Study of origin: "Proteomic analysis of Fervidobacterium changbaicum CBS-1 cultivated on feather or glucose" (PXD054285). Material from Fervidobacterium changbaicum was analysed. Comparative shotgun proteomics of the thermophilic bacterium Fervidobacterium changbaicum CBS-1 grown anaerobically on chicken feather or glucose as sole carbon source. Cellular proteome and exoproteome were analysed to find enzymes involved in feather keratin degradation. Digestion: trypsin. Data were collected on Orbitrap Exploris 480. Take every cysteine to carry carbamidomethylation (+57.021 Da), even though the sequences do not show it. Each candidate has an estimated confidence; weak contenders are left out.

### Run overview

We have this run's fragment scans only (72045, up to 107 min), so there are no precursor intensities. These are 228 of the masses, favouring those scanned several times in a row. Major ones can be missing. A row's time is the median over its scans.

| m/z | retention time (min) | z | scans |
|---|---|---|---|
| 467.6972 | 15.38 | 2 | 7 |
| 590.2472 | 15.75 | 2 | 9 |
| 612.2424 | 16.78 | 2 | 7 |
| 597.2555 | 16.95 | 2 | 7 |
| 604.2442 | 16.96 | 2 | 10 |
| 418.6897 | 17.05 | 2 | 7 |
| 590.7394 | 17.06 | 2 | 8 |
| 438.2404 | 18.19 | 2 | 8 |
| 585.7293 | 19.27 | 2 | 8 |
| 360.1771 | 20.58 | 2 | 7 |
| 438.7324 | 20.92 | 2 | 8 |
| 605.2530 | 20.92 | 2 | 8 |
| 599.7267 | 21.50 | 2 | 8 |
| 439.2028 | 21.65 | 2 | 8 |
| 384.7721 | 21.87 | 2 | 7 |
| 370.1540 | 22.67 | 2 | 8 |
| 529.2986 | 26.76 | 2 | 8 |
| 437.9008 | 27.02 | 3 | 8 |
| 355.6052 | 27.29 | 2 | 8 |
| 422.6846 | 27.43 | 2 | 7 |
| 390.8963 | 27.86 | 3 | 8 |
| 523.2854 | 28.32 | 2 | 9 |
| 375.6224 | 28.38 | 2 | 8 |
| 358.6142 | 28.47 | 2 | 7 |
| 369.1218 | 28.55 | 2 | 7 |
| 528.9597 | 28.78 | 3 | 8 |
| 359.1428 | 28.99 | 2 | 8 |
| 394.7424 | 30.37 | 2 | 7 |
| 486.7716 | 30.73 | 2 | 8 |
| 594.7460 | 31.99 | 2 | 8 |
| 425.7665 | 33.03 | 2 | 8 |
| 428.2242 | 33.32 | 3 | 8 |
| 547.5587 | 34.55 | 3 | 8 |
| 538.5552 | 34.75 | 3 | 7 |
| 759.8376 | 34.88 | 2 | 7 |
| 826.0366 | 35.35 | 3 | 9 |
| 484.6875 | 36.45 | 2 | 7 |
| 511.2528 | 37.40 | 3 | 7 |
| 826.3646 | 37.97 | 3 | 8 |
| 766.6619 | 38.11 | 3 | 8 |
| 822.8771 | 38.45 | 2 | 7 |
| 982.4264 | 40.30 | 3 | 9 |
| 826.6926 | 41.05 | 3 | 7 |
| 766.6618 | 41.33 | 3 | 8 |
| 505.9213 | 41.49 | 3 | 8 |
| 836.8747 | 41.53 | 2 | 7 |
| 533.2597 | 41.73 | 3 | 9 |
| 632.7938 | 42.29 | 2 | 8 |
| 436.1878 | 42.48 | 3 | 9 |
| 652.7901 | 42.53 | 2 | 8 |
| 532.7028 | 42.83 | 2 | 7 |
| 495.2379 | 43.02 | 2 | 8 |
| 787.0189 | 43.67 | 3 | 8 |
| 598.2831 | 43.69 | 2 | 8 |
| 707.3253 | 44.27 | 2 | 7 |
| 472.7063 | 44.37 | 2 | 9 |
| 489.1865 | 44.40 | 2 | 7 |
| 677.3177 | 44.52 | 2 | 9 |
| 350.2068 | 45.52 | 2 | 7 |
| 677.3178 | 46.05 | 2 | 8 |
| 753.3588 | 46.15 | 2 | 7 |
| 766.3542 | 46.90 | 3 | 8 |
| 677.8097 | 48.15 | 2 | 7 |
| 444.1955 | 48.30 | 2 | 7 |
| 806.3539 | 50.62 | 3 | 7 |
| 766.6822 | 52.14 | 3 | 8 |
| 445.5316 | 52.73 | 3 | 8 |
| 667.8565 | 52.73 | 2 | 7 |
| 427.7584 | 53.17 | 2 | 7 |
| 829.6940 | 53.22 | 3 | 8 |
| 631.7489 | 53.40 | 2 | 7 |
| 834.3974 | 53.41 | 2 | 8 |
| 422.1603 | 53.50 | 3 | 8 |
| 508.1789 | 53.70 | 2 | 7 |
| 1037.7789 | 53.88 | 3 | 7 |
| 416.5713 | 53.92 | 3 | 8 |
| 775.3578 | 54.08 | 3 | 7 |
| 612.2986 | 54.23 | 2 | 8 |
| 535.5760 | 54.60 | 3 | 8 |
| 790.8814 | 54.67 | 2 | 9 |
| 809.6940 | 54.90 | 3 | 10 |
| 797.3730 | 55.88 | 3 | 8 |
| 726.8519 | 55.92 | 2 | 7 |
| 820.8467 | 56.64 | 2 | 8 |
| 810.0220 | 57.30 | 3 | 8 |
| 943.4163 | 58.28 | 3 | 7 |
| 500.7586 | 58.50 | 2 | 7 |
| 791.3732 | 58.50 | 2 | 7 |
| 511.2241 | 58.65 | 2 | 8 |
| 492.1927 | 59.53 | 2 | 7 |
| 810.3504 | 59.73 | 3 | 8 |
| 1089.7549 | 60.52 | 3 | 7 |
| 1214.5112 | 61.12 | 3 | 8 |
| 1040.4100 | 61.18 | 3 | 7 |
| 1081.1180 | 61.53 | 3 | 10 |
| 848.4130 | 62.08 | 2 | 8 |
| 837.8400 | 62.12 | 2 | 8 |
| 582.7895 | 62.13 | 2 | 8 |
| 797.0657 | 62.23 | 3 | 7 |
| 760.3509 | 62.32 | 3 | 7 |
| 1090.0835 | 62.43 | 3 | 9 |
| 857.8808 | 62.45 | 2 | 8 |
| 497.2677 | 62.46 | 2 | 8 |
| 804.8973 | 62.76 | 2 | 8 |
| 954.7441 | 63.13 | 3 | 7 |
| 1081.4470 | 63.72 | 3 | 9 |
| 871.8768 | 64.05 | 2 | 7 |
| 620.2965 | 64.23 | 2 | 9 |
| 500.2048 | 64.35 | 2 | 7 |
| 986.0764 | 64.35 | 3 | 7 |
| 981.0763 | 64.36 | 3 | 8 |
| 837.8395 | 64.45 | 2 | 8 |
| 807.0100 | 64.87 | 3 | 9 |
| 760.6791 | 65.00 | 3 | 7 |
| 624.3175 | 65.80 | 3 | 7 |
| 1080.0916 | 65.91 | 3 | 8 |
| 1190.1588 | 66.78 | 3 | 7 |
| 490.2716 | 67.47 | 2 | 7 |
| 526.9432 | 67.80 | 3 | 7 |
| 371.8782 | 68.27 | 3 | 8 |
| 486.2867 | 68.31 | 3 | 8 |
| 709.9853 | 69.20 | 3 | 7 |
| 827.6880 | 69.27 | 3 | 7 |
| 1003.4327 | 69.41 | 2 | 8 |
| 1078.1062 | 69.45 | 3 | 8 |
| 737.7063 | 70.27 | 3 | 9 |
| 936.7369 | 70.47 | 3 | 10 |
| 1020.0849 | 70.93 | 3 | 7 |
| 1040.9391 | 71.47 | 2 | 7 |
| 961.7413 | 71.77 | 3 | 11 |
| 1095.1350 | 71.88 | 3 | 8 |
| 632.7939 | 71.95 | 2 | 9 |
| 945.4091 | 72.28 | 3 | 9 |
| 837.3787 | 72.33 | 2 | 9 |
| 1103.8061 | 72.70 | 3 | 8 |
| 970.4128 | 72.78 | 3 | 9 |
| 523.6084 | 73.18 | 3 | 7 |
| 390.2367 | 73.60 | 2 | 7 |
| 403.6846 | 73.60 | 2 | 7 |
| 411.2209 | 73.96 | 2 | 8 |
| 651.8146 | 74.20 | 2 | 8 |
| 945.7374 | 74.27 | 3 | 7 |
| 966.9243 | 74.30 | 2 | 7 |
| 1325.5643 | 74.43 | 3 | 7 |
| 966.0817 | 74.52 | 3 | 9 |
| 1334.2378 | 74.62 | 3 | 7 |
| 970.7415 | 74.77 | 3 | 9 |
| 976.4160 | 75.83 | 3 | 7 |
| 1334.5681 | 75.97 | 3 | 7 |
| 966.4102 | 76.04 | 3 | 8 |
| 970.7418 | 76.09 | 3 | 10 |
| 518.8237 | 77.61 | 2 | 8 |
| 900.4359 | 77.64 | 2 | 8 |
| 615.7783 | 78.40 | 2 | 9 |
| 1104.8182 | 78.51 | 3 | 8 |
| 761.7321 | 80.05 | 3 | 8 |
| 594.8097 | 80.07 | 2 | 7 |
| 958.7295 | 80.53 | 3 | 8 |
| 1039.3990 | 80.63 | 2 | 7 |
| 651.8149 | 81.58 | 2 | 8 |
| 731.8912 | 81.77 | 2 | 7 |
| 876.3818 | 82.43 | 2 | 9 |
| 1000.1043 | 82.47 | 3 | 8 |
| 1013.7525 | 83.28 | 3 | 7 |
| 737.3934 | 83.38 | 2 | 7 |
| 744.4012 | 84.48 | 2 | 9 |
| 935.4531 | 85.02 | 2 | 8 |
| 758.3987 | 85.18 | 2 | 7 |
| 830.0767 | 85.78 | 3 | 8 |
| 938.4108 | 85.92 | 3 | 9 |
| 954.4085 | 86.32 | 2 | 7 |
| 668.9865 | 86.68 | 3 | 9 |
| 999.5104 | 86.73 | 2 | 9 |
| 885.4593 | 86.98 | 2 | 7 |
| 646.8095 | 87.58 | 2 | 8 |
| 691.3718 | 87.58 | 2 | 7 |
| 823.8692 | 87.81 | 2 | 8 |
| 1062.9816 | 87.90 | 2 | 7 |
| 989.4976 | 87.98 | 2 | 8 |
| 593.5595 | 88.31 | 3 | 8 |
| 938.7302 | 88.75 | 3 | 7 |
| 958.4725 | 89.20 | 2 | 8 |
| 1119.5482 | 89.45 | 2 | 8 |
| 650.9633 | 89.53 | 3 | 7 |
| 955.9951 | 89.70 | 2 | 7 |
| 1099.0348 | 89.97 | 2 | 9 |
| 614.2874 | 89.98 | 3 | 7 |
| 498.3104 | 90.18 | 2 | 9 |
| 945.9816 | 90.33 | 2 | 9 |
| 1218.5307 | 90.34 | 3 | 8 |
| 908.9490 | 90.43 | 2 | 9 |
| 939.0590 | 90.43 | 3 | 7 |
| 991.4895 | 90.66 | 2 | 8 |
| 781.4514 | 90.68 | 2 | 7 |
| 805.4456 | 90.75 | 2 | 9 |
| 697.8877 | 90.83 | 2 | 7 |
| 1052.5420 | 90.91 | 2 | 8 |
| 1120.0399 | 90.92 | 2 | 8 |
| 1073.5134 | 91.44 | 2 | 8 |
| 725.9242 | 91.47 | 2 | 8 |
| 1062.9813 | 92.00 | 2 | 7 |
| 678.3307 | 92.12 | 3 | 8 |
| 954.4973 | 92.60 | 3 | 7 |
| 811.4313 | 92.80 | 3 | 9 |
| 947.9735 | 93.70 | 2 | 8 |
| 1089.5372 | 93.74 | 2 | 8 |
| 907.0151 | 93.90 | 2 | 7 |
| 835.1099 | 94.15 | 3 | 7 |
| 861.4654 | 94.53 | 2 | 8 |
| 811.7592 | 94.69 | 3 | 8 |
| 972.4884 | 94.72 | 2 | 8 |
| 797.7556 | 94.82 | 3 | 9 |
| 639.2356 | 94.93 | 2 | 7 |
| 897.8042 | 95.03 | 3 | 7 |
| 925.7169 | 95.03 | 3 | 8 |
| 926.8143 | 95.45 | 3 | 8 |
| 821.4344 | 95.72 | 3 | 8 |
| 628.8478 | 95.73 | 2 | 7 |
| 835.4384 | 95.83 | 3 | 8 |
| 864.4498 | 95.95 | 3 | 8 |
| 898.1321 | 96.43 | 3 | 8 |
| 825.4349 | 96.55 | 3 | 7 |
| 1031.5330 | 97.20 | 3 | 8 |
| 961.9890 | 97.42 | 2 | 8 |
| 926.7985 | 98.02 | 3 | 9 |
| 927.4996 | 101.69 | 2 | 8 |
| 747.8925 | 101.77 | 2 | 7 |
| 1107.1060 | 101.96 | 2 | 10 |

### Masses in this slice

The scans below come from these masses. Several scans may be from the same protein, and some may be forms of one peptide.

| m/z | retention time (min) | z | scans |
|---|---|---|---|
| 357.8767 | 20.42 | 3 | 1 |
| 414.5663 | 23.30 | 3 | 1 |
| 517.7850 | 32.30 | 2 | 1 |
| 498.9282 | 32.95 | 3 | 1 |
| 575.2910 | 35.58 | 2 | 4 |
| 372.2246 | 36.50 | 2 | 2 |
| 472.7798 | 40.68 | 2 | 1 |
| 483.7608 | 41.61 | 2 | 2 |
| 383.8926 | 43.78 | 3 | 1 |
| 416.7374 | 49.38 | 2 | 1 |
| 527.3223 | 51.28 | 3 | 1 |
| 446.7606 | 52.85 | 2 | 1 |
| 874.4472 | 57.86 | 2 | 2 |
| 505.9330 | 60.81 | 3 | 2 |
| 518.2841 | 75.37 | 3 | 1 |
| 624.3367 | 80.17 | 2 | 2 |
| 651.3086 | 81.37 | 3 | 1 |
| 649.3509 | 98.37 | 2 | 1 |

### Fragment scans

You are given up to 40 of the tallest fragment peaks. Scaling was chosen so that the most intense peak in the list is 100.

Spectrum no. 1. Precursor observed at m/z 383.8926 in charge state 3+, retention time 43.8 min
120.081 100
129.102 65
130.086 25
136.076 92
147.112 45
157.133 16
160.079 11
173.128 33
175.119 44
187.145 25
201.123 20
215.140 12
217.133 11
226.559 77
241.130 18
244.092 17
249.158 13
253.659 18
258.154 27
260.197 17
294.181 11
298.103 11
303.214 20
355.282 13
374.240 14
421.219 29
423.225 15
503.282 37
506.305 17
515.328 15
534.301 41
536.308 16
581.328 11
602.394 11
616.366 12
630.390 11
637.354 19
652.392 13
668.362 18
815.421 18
Explained peaks: y1 +K 147.112 | y2 +L 260.197 | y3 +N 374.240 | y4 +E 503.282 | y5 +I 616.366 | b2 +TR 258.154 | b3 +Y 421.219 | b4 +L 534.301 | y1-18 129.102 | y1-17 130.086 | b2-17 241.130 | a4 506.305 | imm. Y 136.076
Match: TRYLIENLK 99%
From: Adenylosuccinate lyase (CBS1_07500, A0ABX5QSZ3)

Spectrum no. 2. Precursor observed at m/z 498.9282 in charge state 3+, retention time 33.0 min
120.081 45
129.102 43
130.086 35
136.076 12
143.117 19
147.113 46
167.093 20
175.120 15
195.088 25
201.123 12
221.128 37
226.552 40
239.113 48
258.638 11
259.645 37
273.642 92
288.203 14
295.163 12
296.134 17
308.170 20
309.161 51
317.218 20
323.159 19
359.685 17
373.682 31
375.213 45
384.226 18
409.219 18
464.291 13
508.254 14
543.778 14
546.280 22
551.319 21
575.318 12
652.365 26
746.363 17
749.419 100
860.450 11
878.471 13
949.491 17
Explained peaks: y1 +K 147.113 | y3 +GL 317.218 | y4 +F 464.291 | y5 +S 551.319 | y6 +T 652.365 | y7 +P 749.419 | y7^2+ 375.213 | y8 +E 878.471 | y9 +A 949.491 | y10^2+ +H 543.778 | b2 +TH 239.113 | b3 +G 296.134 | b4 +I 409.219 | b5 +H 546.280 | b5^2+ 273.642 | b6^2+ +A 309.161 | b7 +E 746.363 | b7^2+ 373.682 | y1-18 129.102 | y1-17 130.086 | y8-18 860.450 | internal HG-28 167.093 | internal HG 195.088 | internal HGI 308.170 | imm. F 120.081
Match: THGIHAEPTSFGLK 99%
From: Adenylosuccinate lyase (CBS1_07500, A0ABX5QSZ3)

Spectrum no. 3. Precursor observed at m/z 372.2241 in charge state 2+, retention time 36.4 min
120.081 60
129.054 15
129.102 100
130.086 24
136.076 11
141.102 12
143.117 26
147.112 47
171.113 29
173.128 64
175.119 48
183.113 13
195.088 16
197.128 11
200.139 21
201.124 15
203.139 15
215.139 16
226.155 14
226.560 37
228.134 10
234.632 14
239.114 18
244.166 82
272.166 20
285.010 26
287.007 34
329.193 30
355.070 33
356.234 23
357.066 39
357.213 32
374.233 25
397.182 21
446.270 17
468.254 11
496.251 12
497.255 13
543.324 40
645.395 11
Explained peaks: -
Match: unknown

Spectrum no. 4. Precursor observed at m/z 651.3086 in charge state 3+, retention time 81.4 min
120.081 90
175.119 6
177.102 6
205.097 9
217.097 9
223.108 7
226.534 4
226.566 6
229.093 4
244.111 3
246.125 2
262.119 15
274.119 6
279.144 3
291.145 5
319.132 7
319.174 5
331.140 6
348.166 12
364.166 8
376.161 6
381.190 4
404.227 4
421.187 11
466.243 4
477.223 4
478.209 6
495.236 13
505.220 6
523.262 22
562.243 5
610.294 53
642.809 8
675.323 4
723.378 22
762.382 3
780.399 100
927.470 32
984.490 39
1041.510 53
Explained peaks: y1 +R 175.119 | a2 223.108 | imm. F 120.081
Match: SYAQVAFENMALWHER 50%
From: Adenylosuccinate lyase (CBS1_07500, A0ABX5QSZ3), if the peptide is right

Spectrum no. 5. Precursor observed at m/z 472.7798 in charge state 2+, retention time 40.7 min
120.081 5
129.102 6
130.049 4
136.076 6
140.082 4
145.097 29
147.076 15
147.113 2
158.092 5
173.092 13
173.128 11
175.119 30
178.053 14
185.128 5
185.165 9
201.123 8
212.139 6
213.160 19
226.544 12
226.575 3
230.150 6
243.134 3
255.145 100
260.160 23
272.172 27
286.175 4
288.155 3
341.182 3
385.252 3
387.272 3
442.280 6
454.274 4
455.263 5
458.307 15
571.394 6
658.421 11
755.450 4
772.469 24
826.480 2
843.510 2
Explained peaks: y1 +R 175.119 | y3 +LV 387.272 | y4 +A 458.307 | y5 +L 571.394 | y6 +S 658.421 | y7 +N 772.469 | y8 +A 843.510 | b2 +TA 173.092 | y1-17 158.092 | y7-17 755.450 | y8-17 826.480 | a2 145.097
Match: TANSLALVR 99%
From: Adenylosuccinate lyase (CBS1_07500, A0ABX5QSZ3)

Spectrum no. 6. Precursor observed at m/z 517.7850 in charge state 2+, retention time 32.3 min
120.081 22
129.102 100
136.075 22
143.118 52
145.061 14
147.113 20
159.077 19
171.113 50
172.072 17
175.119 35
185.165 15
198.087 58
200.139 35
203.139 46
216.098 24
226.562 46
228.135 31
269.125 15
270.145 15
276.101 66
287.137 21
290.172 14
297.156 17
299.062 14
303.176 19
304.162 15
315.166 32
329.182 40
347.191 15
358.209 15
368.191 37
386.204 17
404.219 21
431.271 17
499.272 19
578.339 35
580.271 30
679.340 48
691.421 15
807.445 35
Explained peaks: y1 +R 175.119 | y2 +E 304.162 | y4 +FE 580.271 | y5 +V 679.340 | y6 +K 807.445 | y6^2+ 404.219 | b2 +NL 228.135 | y2-17 287.137 | a2 200.139 | imm. F 120.081
Match: NLKVFEER 98%
From: Adenylosuccinate lyase (CBS1_07500, A0ABX5QSZ3)

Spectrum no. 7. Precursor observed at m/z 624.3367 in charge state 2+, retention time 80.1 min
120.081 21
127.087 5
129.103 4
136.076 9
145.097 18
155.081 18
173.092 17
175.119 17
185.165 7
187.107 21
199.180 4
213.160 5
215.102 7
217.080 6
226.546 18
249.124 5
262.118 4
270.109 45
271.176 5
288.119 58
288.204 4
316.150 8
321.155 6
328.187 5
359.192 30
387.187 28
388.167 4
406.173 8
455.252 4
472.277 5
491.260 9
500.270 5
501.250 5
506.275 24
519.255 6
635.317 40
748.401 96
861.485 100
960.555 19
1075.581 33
Explained peaks: y1 +R 175.119 | y2 +L 288.204 | y4 +SM 506.275 | y5 +E 635.317 | y6 +I 748.401 | y7 +I 861.485 | y8 +V 960.555 | y9 +D 1075.581 | b2 +AT 173.092 | b3 +D 288.119 | b4 +V 387.187 | b5 +I 500.270 | y2-17 271.176 | b2-18 155.081 | b3-18 270.109 | a2 145.097 | a4 359.192 | a5 472.277 | internal VI-28 185.165 | internal DV-28 187.107 | internal VI 213.160 | internal DV 215.102 | internal TD 217.080 | internal TDV 316.150 | internal DVI 328.187
Match: ATDVIIESMLR 99%
From: Adenylosuccinate lyase (CBS1_07500, A0ABX5QSZ3)

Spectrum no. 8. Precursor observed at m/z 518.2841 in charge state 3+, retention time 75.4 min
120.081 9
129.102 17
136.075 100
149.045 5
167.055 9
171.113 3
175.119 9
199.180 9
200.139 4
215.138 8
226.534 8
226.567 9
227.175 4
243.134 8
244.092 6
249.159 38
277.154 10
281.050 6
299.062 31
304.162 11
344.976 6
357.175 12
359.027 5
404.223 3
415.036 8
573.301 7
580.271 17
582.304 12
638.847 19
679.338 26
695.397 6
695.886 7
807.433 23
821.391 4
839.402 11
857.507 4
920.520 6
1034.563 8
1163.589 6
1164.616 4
Relative to scan 6, this peptide measures about 518.28 Da heavier. Recurring here: scan 6's y1, y2, y4, y5, y6 and y6^2+.
Explained peaks: y1 +R 175.119 | y2 +E 304.162 | y4 +FE 580.271 | y5 +V 679.338 | y6 +K 807.433 | y6^2+ 404.223 | y7 +L 920.520 | y8 +N 1034.563 | y9 +E 1163.589 | y9^2+ 582.304 | y10^2+ +I 638.847 | y11^2+ +L 695.397 | b2 +YL 277.154 | y9-18^2+ 573.301 | a2 249.159 | internal LI-28 199.180 | internal IE-28 215.138 | internal LI 227.175 | internal IE 243.134 | internal EN 244.092 | internal IEN 357.175 | imm. F 120.081 | imm. Y 136.075
Match: YLIENLKVFEER 99%
From: Adenylosuccinate lyase (CBS1_07500, A0ABX5QSZ3)

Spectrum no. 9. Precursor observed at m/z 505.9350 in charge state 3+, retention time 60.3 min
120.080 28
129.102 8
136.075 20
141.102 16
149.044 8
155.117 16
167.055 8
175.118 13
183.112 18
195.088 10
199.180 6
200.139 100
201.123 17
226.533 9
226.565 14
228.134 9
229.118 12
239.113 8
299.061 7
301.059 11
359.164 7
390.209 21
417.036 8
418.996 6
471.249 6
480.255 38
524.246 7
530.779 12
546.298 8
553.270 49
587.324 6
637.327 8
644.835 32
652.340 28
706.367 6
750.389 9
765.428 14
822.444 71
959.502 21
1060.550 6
Explained peaks: y1 +R 175.118 | y3 +SQ 390.209 | y4 +Y 553.270 | y5 +V 652.340 | y6 +L 765.428 | y7 +G 822.444 | y8 +H 959.502 | y8^2+ 480.255 | y9 +T 1060.550 | y9^2+ 530.779 | y10^2+ +L 587.324 | y11^2+ +D 644.835 | b2 +NI 228.134 | y8-18^2+ 471.249 | a2 200.139 | internal HG 195.088 | internal ID-28 201.123 | internal ID 229.118 | internal TH 239.113 | imm. Y 136.075
Match: NIDLTHGLVYSQR 99%
From: Adenylosuccinate lyase (CBS1_07500, A0ABX5QSZ3)

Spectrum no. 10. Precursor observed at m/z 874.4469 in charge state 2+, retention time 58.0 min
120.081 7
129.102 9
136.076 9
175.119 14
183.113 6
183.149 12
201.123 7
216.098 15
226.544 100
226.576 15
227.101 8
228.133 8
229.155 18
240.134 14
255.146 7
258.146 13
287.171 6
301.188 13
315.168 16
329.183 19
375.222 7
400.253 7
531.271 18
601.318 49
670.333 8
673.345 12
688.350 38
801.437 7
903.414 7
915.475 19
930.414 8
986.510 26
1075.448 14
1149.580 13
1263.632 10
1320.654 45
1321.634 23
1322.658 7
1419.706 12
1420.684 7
Explained peaks: y3 +VEK 375.222 | y5 +PE 601.318 | y6 +S 688.350 | y7 +I 801.437 | y8 +N 915.475 | y9 +A 986.510 | y10 +Y 1149.580 | y11 +N 1263.632 | y12 +G 1320.654 | y13 +V 1419.706 | b2 +LS 201.123 | b3 +G 258.146 | b4 +A 329.183 | y1-18 129.102 | y6-18 670.333 | b2-18 183.113 | b3-18 240.134 | b10-17 930.414 | a4 301.188 | internal SGA 216.098 | internal PE 227.101 | internal NI 228.133 | internal NIS 315.168 | imm. Y 136.076
Match: LSGAVGNYANISPEVEK 99%
From: Adenylosuccinate lyase (CBS1_07500, A0ABX5QSZ3)

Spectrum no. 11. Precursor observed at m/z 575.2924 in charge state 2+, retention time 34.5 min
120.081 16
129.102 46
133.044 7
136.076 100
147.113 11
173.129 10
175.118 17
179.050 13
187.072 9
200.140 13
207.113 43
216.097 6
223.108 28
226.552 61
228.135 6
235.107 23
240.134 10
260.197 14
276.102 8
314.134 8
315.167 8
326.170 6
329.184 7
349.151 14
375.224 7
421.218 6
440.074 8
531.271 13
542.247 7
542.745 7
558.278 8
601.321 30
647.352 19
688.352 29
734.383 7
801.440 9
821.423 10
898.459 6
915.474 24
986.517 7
Against scan 10, the neutral mass is about 598.31 Da lighter. The peaks in common include that scan's y3, y5, y6, y7, y8 and y9.
Explained peaks: y1 +K 147.113 | y3 +VE 375.224 | y5 +PE 601.321 | y6 +S 688.352 | y7 +I 801.440 | y8 +N 915.474 | y9 +A 986.517 | b2 +YA 235.107 | b3 +N 349.151 | y1-18 129.102 | y8-17 898.459 | a2 207.113 | internal NI-28 200.140 | internal NI 228.135 | internal SPE 314.134 | internal NIS 315.167 | internal PEV 326.170 | imm. Y 136.076
Match: YANISPEVEK 99%
From: Adenylosuccinate lyase (CBS1_07500, A0ABX5QSZ3)

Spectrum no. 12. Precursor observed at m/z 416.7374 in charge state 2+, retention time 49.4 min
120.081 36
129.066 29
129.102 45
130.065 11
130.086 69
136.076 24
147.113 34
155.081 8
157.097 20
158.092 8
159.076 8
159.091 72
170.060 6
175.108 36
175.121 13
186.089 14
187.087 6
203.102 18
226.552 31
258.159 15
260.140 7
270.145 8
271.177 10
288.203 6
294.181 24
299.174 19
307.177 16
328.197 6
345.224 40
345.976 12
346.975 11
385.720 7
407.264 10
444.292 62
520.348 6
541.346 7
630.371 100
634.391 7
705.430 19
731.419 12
Explained peaks: y1 +R 175.121 | y2 +L 288.203 | y3 +G 345.224 | y4 +V 444.292 | y5 +W 630.371 | y6 +T 731.419 | b2 +TT 203.102 | y1-17 158.092 | y2-17 271.177 | y3-17 328.197 | y5-17^2+ 307.177 | a2 175.108 | internal VG-28 129.102 | internal VG 157.097 | imm. W 159.091
Match: TTWVGLR 98%
From: Sugar ABC transporter permease (CBS1_02560, A0ABX5QUQ7)

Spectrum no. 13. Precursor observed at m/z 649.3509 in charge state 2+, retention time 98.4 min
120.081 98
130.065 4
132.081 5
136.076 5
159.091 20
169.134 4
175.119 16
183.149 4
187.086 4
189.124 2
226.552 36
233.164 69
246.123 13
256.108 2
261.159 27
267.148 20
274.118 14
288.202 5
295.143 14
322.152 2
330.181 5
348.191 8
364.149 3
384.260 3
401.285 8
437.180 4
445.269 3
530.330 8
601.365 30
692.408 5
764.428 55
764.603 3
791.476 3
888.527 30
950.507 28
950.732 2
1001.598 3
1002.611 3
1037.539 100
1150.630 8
Explained peaks: y1 +R 175.119 | y2 +L 288.202 | y3 +L 401.285 | y4 +E 530.330 | y5 +A 601.365 | y6 +Y 764.428 | y7 +W 950.507 | y8 +S 1037.539 | y9 +L 1150.630 | b2 +FL 261.159 | b3 +S 348.191 | y3-17 384.260 | b3-18 330.181 | a2 233.164 | internal SW-28 246.123 | internal SW-18 256.108 | internal SW 274.118 | internal YAE 364.149 | internal SWY 437.180 | imm. F 120.081 | imm. Y 136.076 | imm. W 159.091
Match: FLSWYAELLR 99%
From: Adenylosuccinate lyase (CBS1_07500, A0ABX5QSZ3)

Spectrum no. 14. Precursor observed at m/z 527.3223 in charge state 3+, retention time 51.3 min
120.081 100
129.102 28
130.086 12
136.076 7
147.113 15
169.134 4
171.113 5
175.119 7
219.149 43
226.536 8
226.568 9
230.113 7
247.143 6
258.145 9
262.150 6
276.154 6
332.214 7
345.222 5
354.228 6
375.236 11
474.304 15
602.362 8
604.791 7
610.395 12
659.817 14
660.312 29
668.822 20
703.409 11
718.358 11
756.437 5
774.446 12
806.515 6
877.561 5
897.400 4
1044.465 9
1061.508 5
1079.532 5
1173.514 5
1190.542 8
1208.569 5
Explained peaks: y1 +R 175.119 | y2 +S 262.150 | y3 +I 375.236 | y4 +V 474.304 | y5 +Q 602.362 | y6 +T 703.409 | y7 +A 774.446 | b2 +LG 171.113 | b6 610.395 | b7^2+ +P 354.228 | b8 +V 806.515 | b9 +A 877.561 | y7-18 756.437 | b7-18^2+ 345.222
Match: LGLKPTPVATQVISR 99%
From: Adenylosuccinate lyase (CBS1_07500, A0ABX5QSZ3)

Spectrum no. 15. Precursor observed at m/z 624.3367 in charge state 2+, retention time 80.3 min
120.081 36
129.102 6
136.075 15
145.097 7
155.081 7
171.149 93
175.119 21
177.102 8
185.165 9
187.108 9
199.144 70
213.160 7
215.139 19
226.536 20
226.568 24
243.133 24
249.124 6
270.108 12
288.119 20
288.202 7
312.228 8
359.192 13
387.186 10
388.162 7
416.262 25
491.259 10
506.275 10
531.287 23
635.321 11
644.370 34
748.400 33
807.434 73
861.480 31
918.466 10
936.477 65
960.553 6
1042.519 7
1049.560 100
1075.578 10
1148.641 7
Same precursor as scan 7 and at about the same time. Shared peaks include scan 7's y1, y2, y4, y5, y6, y7, y8 and y9.
Explained peaks: y1 +R 175.119 | y2 +L 288.202 | y4 +SM 506.275 | y5 +E 635.321 | y6 +I 748.400 | y7 +I 861.480 | y8 +V 960.553 | y9 +D 1075.578 | b3 +ATD 288.119 | b4 +V 387.186 | b2-18 155.081 | b3-18 270.108 | a2 145.097 | a4 359.192
Match: ATDVIIESMLR 99%
From: Adenylosuccinate lyase (CBS1_07500, A0ABX5QSZ3)

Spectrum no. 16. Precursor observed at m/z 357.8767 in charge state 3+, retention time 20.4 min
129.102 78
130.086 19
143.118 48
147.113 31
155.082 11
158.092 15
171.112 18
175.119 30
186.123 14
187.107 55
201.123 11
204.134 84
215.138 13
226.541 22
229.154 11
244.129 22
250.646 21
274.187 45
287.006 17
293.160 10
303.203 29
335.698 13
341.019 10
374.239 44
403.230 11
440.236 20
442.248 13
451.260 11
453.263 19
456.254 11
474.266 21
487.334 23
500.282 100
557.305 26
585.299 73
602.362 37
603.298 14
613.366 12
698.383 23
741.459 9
Explained peaks: y1 +K 147.113 | y2 +G 204.134 | y3 +V 303.203 | y4 +A 374.239 | y8^2+ 451.260 | b2 +AV 171.112 | b4 +RE 456.254 | b5 +E 585.299 | b6 +I 698.383 | y1-18 129.102 | y1-17 130.086 | y2-18 186.123 | y2-17 187.107 | y8-18^2+ 442.248 | a2 143.118 | a5 557.305
Match: AVREEIAVGK 99%
From: Adenylosuccinate lyase (CBS1_07500, A0ABX5QSZ3)

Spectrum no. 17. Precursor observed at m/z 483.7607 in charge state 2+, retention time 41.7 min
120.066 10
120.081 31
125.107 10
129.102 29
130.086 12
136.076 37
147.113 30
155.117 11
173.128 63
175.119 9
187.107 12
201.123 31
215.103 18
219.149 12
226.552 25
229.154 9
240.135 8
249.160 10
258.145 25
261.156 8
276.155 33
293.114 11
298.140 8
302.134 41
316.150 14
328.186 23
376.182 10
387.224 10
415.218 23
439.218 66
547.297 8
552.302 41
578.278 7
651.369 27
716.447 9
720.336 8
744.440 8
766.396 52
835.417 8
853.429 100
Explained peaks: y1 +K 147.113 | y2 +E 276.155 | y3 +Y 439.218 | y4 +L 552.302 | y5 +V 651.369 | y6 +D 766.396 | y7 +S 853.429 | b2 +LS 201.123 | b3 +D 316.150 | b4 +V 415.218 | y1-18 129.102 | y1-17 130.086 | y2-18 258.145 | y7-18 835.417 | b3-18 298.140 | a2 173.128 | a4 387.224 | internal DV-28 187.107 | internal DV 215.103 | internal YE 293.114 | internal SDV 302.134 | internal DVL 328.186 | imm. Y 136.076
Match: LSDVLYEK 99%
From: Adenylosuccinate lyase (CBS1_07500, A0ABX5QSZ3)

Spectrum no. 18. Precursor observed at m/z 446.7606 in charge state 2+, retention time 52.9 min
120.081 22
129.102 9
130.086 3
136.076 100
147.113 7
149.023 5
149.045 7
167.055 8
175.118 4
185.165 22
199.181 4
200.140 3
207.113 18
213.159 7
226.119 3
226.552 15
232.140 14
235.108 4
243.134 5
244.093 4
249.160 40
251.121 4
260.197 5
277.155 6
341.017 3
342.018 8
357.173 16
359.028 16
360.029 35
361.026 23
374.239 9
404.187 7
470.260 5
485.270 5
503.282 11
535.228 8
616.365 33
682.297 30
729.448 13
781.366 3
Compared with scan 1, the neutral mass is about 257.15 Da lighter. Shared peaks include scan 1's y1, y2, y3, y4 and y5. Shifted by that mass: that scan's b4 to 277.155 (b2 here).
Explained peaks: y1 +K 147.113 | y2 +L 260.197 | y3 +N 374.239 | y4 +E 503.282 | y5 +I 616.365 | y6 +L 729.448 | b2 +YL 277.155 | y1-18 129.102 | y1-17 130.086 | y4-18 485.270 | a2 249.160 | internal IE 243.134 | internal EN 244.093 | internal LIEN 470.260 | imm. Y 136.076
Match: YLIENLK 95%
From: Adenylosuccinate lyase (CBS1_07500, A0ABX5QSZ3)
Apparently also in the isolation window: LVFMGDGR/2 at m/z 447.73, with y1 175.118 | b2 213.159 | y2 232.140 | y4 404.187 | y5 535.228 | y6 682.297 | y7 781.366

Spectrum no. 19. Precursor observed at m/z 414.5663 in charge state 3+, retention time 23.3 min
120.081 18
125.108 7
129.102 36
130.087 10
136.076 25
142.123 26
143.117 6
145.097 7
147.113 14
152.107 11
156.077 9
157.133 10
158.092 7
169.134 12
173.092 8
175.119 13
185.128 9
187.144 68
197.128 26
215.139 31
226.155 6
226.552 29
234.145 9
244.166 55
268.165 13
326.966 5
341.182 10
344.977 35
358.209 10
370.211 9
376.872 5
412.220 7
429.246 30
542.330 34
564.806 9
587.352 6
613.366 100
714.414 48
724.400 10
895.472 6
Explained peaks: -
Match: unidentified
Several fragments fit a peptide of similar m/z: LTAIANPK/2 at m/z 414.25, with y1 147.113 | b2 215.139 | y2 244.166 | y3 358.209 | y4 429.246 | y5 542.330 | y6 613.366 | y7 714.414

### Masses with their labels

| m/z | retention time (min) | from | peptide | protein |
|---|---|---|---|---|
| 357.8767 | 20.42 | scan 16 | AVREEIAVGK | Adenylosuccinate lyase (A0ABX5QSZ3) |
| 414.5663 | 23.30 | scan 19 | not assigned | - |
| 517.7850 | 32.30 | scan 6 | NLKVFEER | Adenylosuccinate lyase (A0ABX5QSZ3) |
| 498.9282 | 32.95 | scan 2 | THGIHAEPTSFGLK | Adenylosuccinate lyase (A0ABX5QSZ3) |
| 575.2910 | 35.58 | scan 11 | YANISPEVEK | Adenylosuccinate lyase (A0ABX5QSZ3) |
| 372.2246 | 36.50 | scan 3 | not assigned | - |
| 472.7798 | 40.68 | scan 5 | TANSLALVR | Adenylosuccinate lyase (A0ABX5QSZ3) |
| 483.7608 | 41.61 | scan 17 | LSDVLYEK | Adenylosuccinate lyase (A0ABX5QSZ3) |
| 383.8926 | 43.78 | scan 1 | TRYLIENLK | Adenylosuccinate lyase (A0ABX5QSZ3) |
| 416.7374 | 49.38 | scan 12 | TTWVGLR | Sugar ABC transporter permease (A0ABX5QUQ7) |
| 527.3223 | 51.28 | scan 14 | LGLKPTPVATQVISR | Adenylosuccinate lyase (A0ABX5QSZ3) |
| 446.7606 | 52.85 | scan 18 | YLIENLK | Adenylosuccinate lyase (A0ABX5QSZ3) |
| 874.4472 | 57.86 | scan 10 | LSGAVGNYANISPEVEK | Adenylosuccinate lyase (A0ABX5QSZ3) |
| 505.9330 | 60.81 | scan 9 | NIDLTHGLVYSQR | Adenylosuccinate lyase (A0ABX5QSZ3) |
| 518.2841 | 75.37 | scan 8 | YLIENLKVFEER | Adenylosuccinate lyase (A0ABX5QSZ3) |
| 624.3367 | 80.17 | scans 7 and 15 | ATDVIIESMLR | Adenylosuccinate lyase (A0ABX5QSZ3) |
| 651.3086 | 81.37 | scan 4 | SYAQVAFENMALWHER (uncertain) | Adenylosuccinate lyase (A0ABX5QSZ3), if the peptide is right |
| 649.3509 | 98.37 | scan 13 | FLSWYAELLR | Adenylosuccinate lyase (A0ABX5QSZ3) |

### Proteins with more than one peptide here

- Scans 1, 2, 5, 6, 7, 8, 9, 10, 11, 13, 14, 15, 16, 17 and 18: 14 peptides of Adenylosuccinate lyase (CBS1_07500, A0ABX5QSZ3). These scans cover residues 100-127, 140-163, 170-196, 202-216, 327-340 and 344-356 of its 430 residues. Scan 4 may belong here too.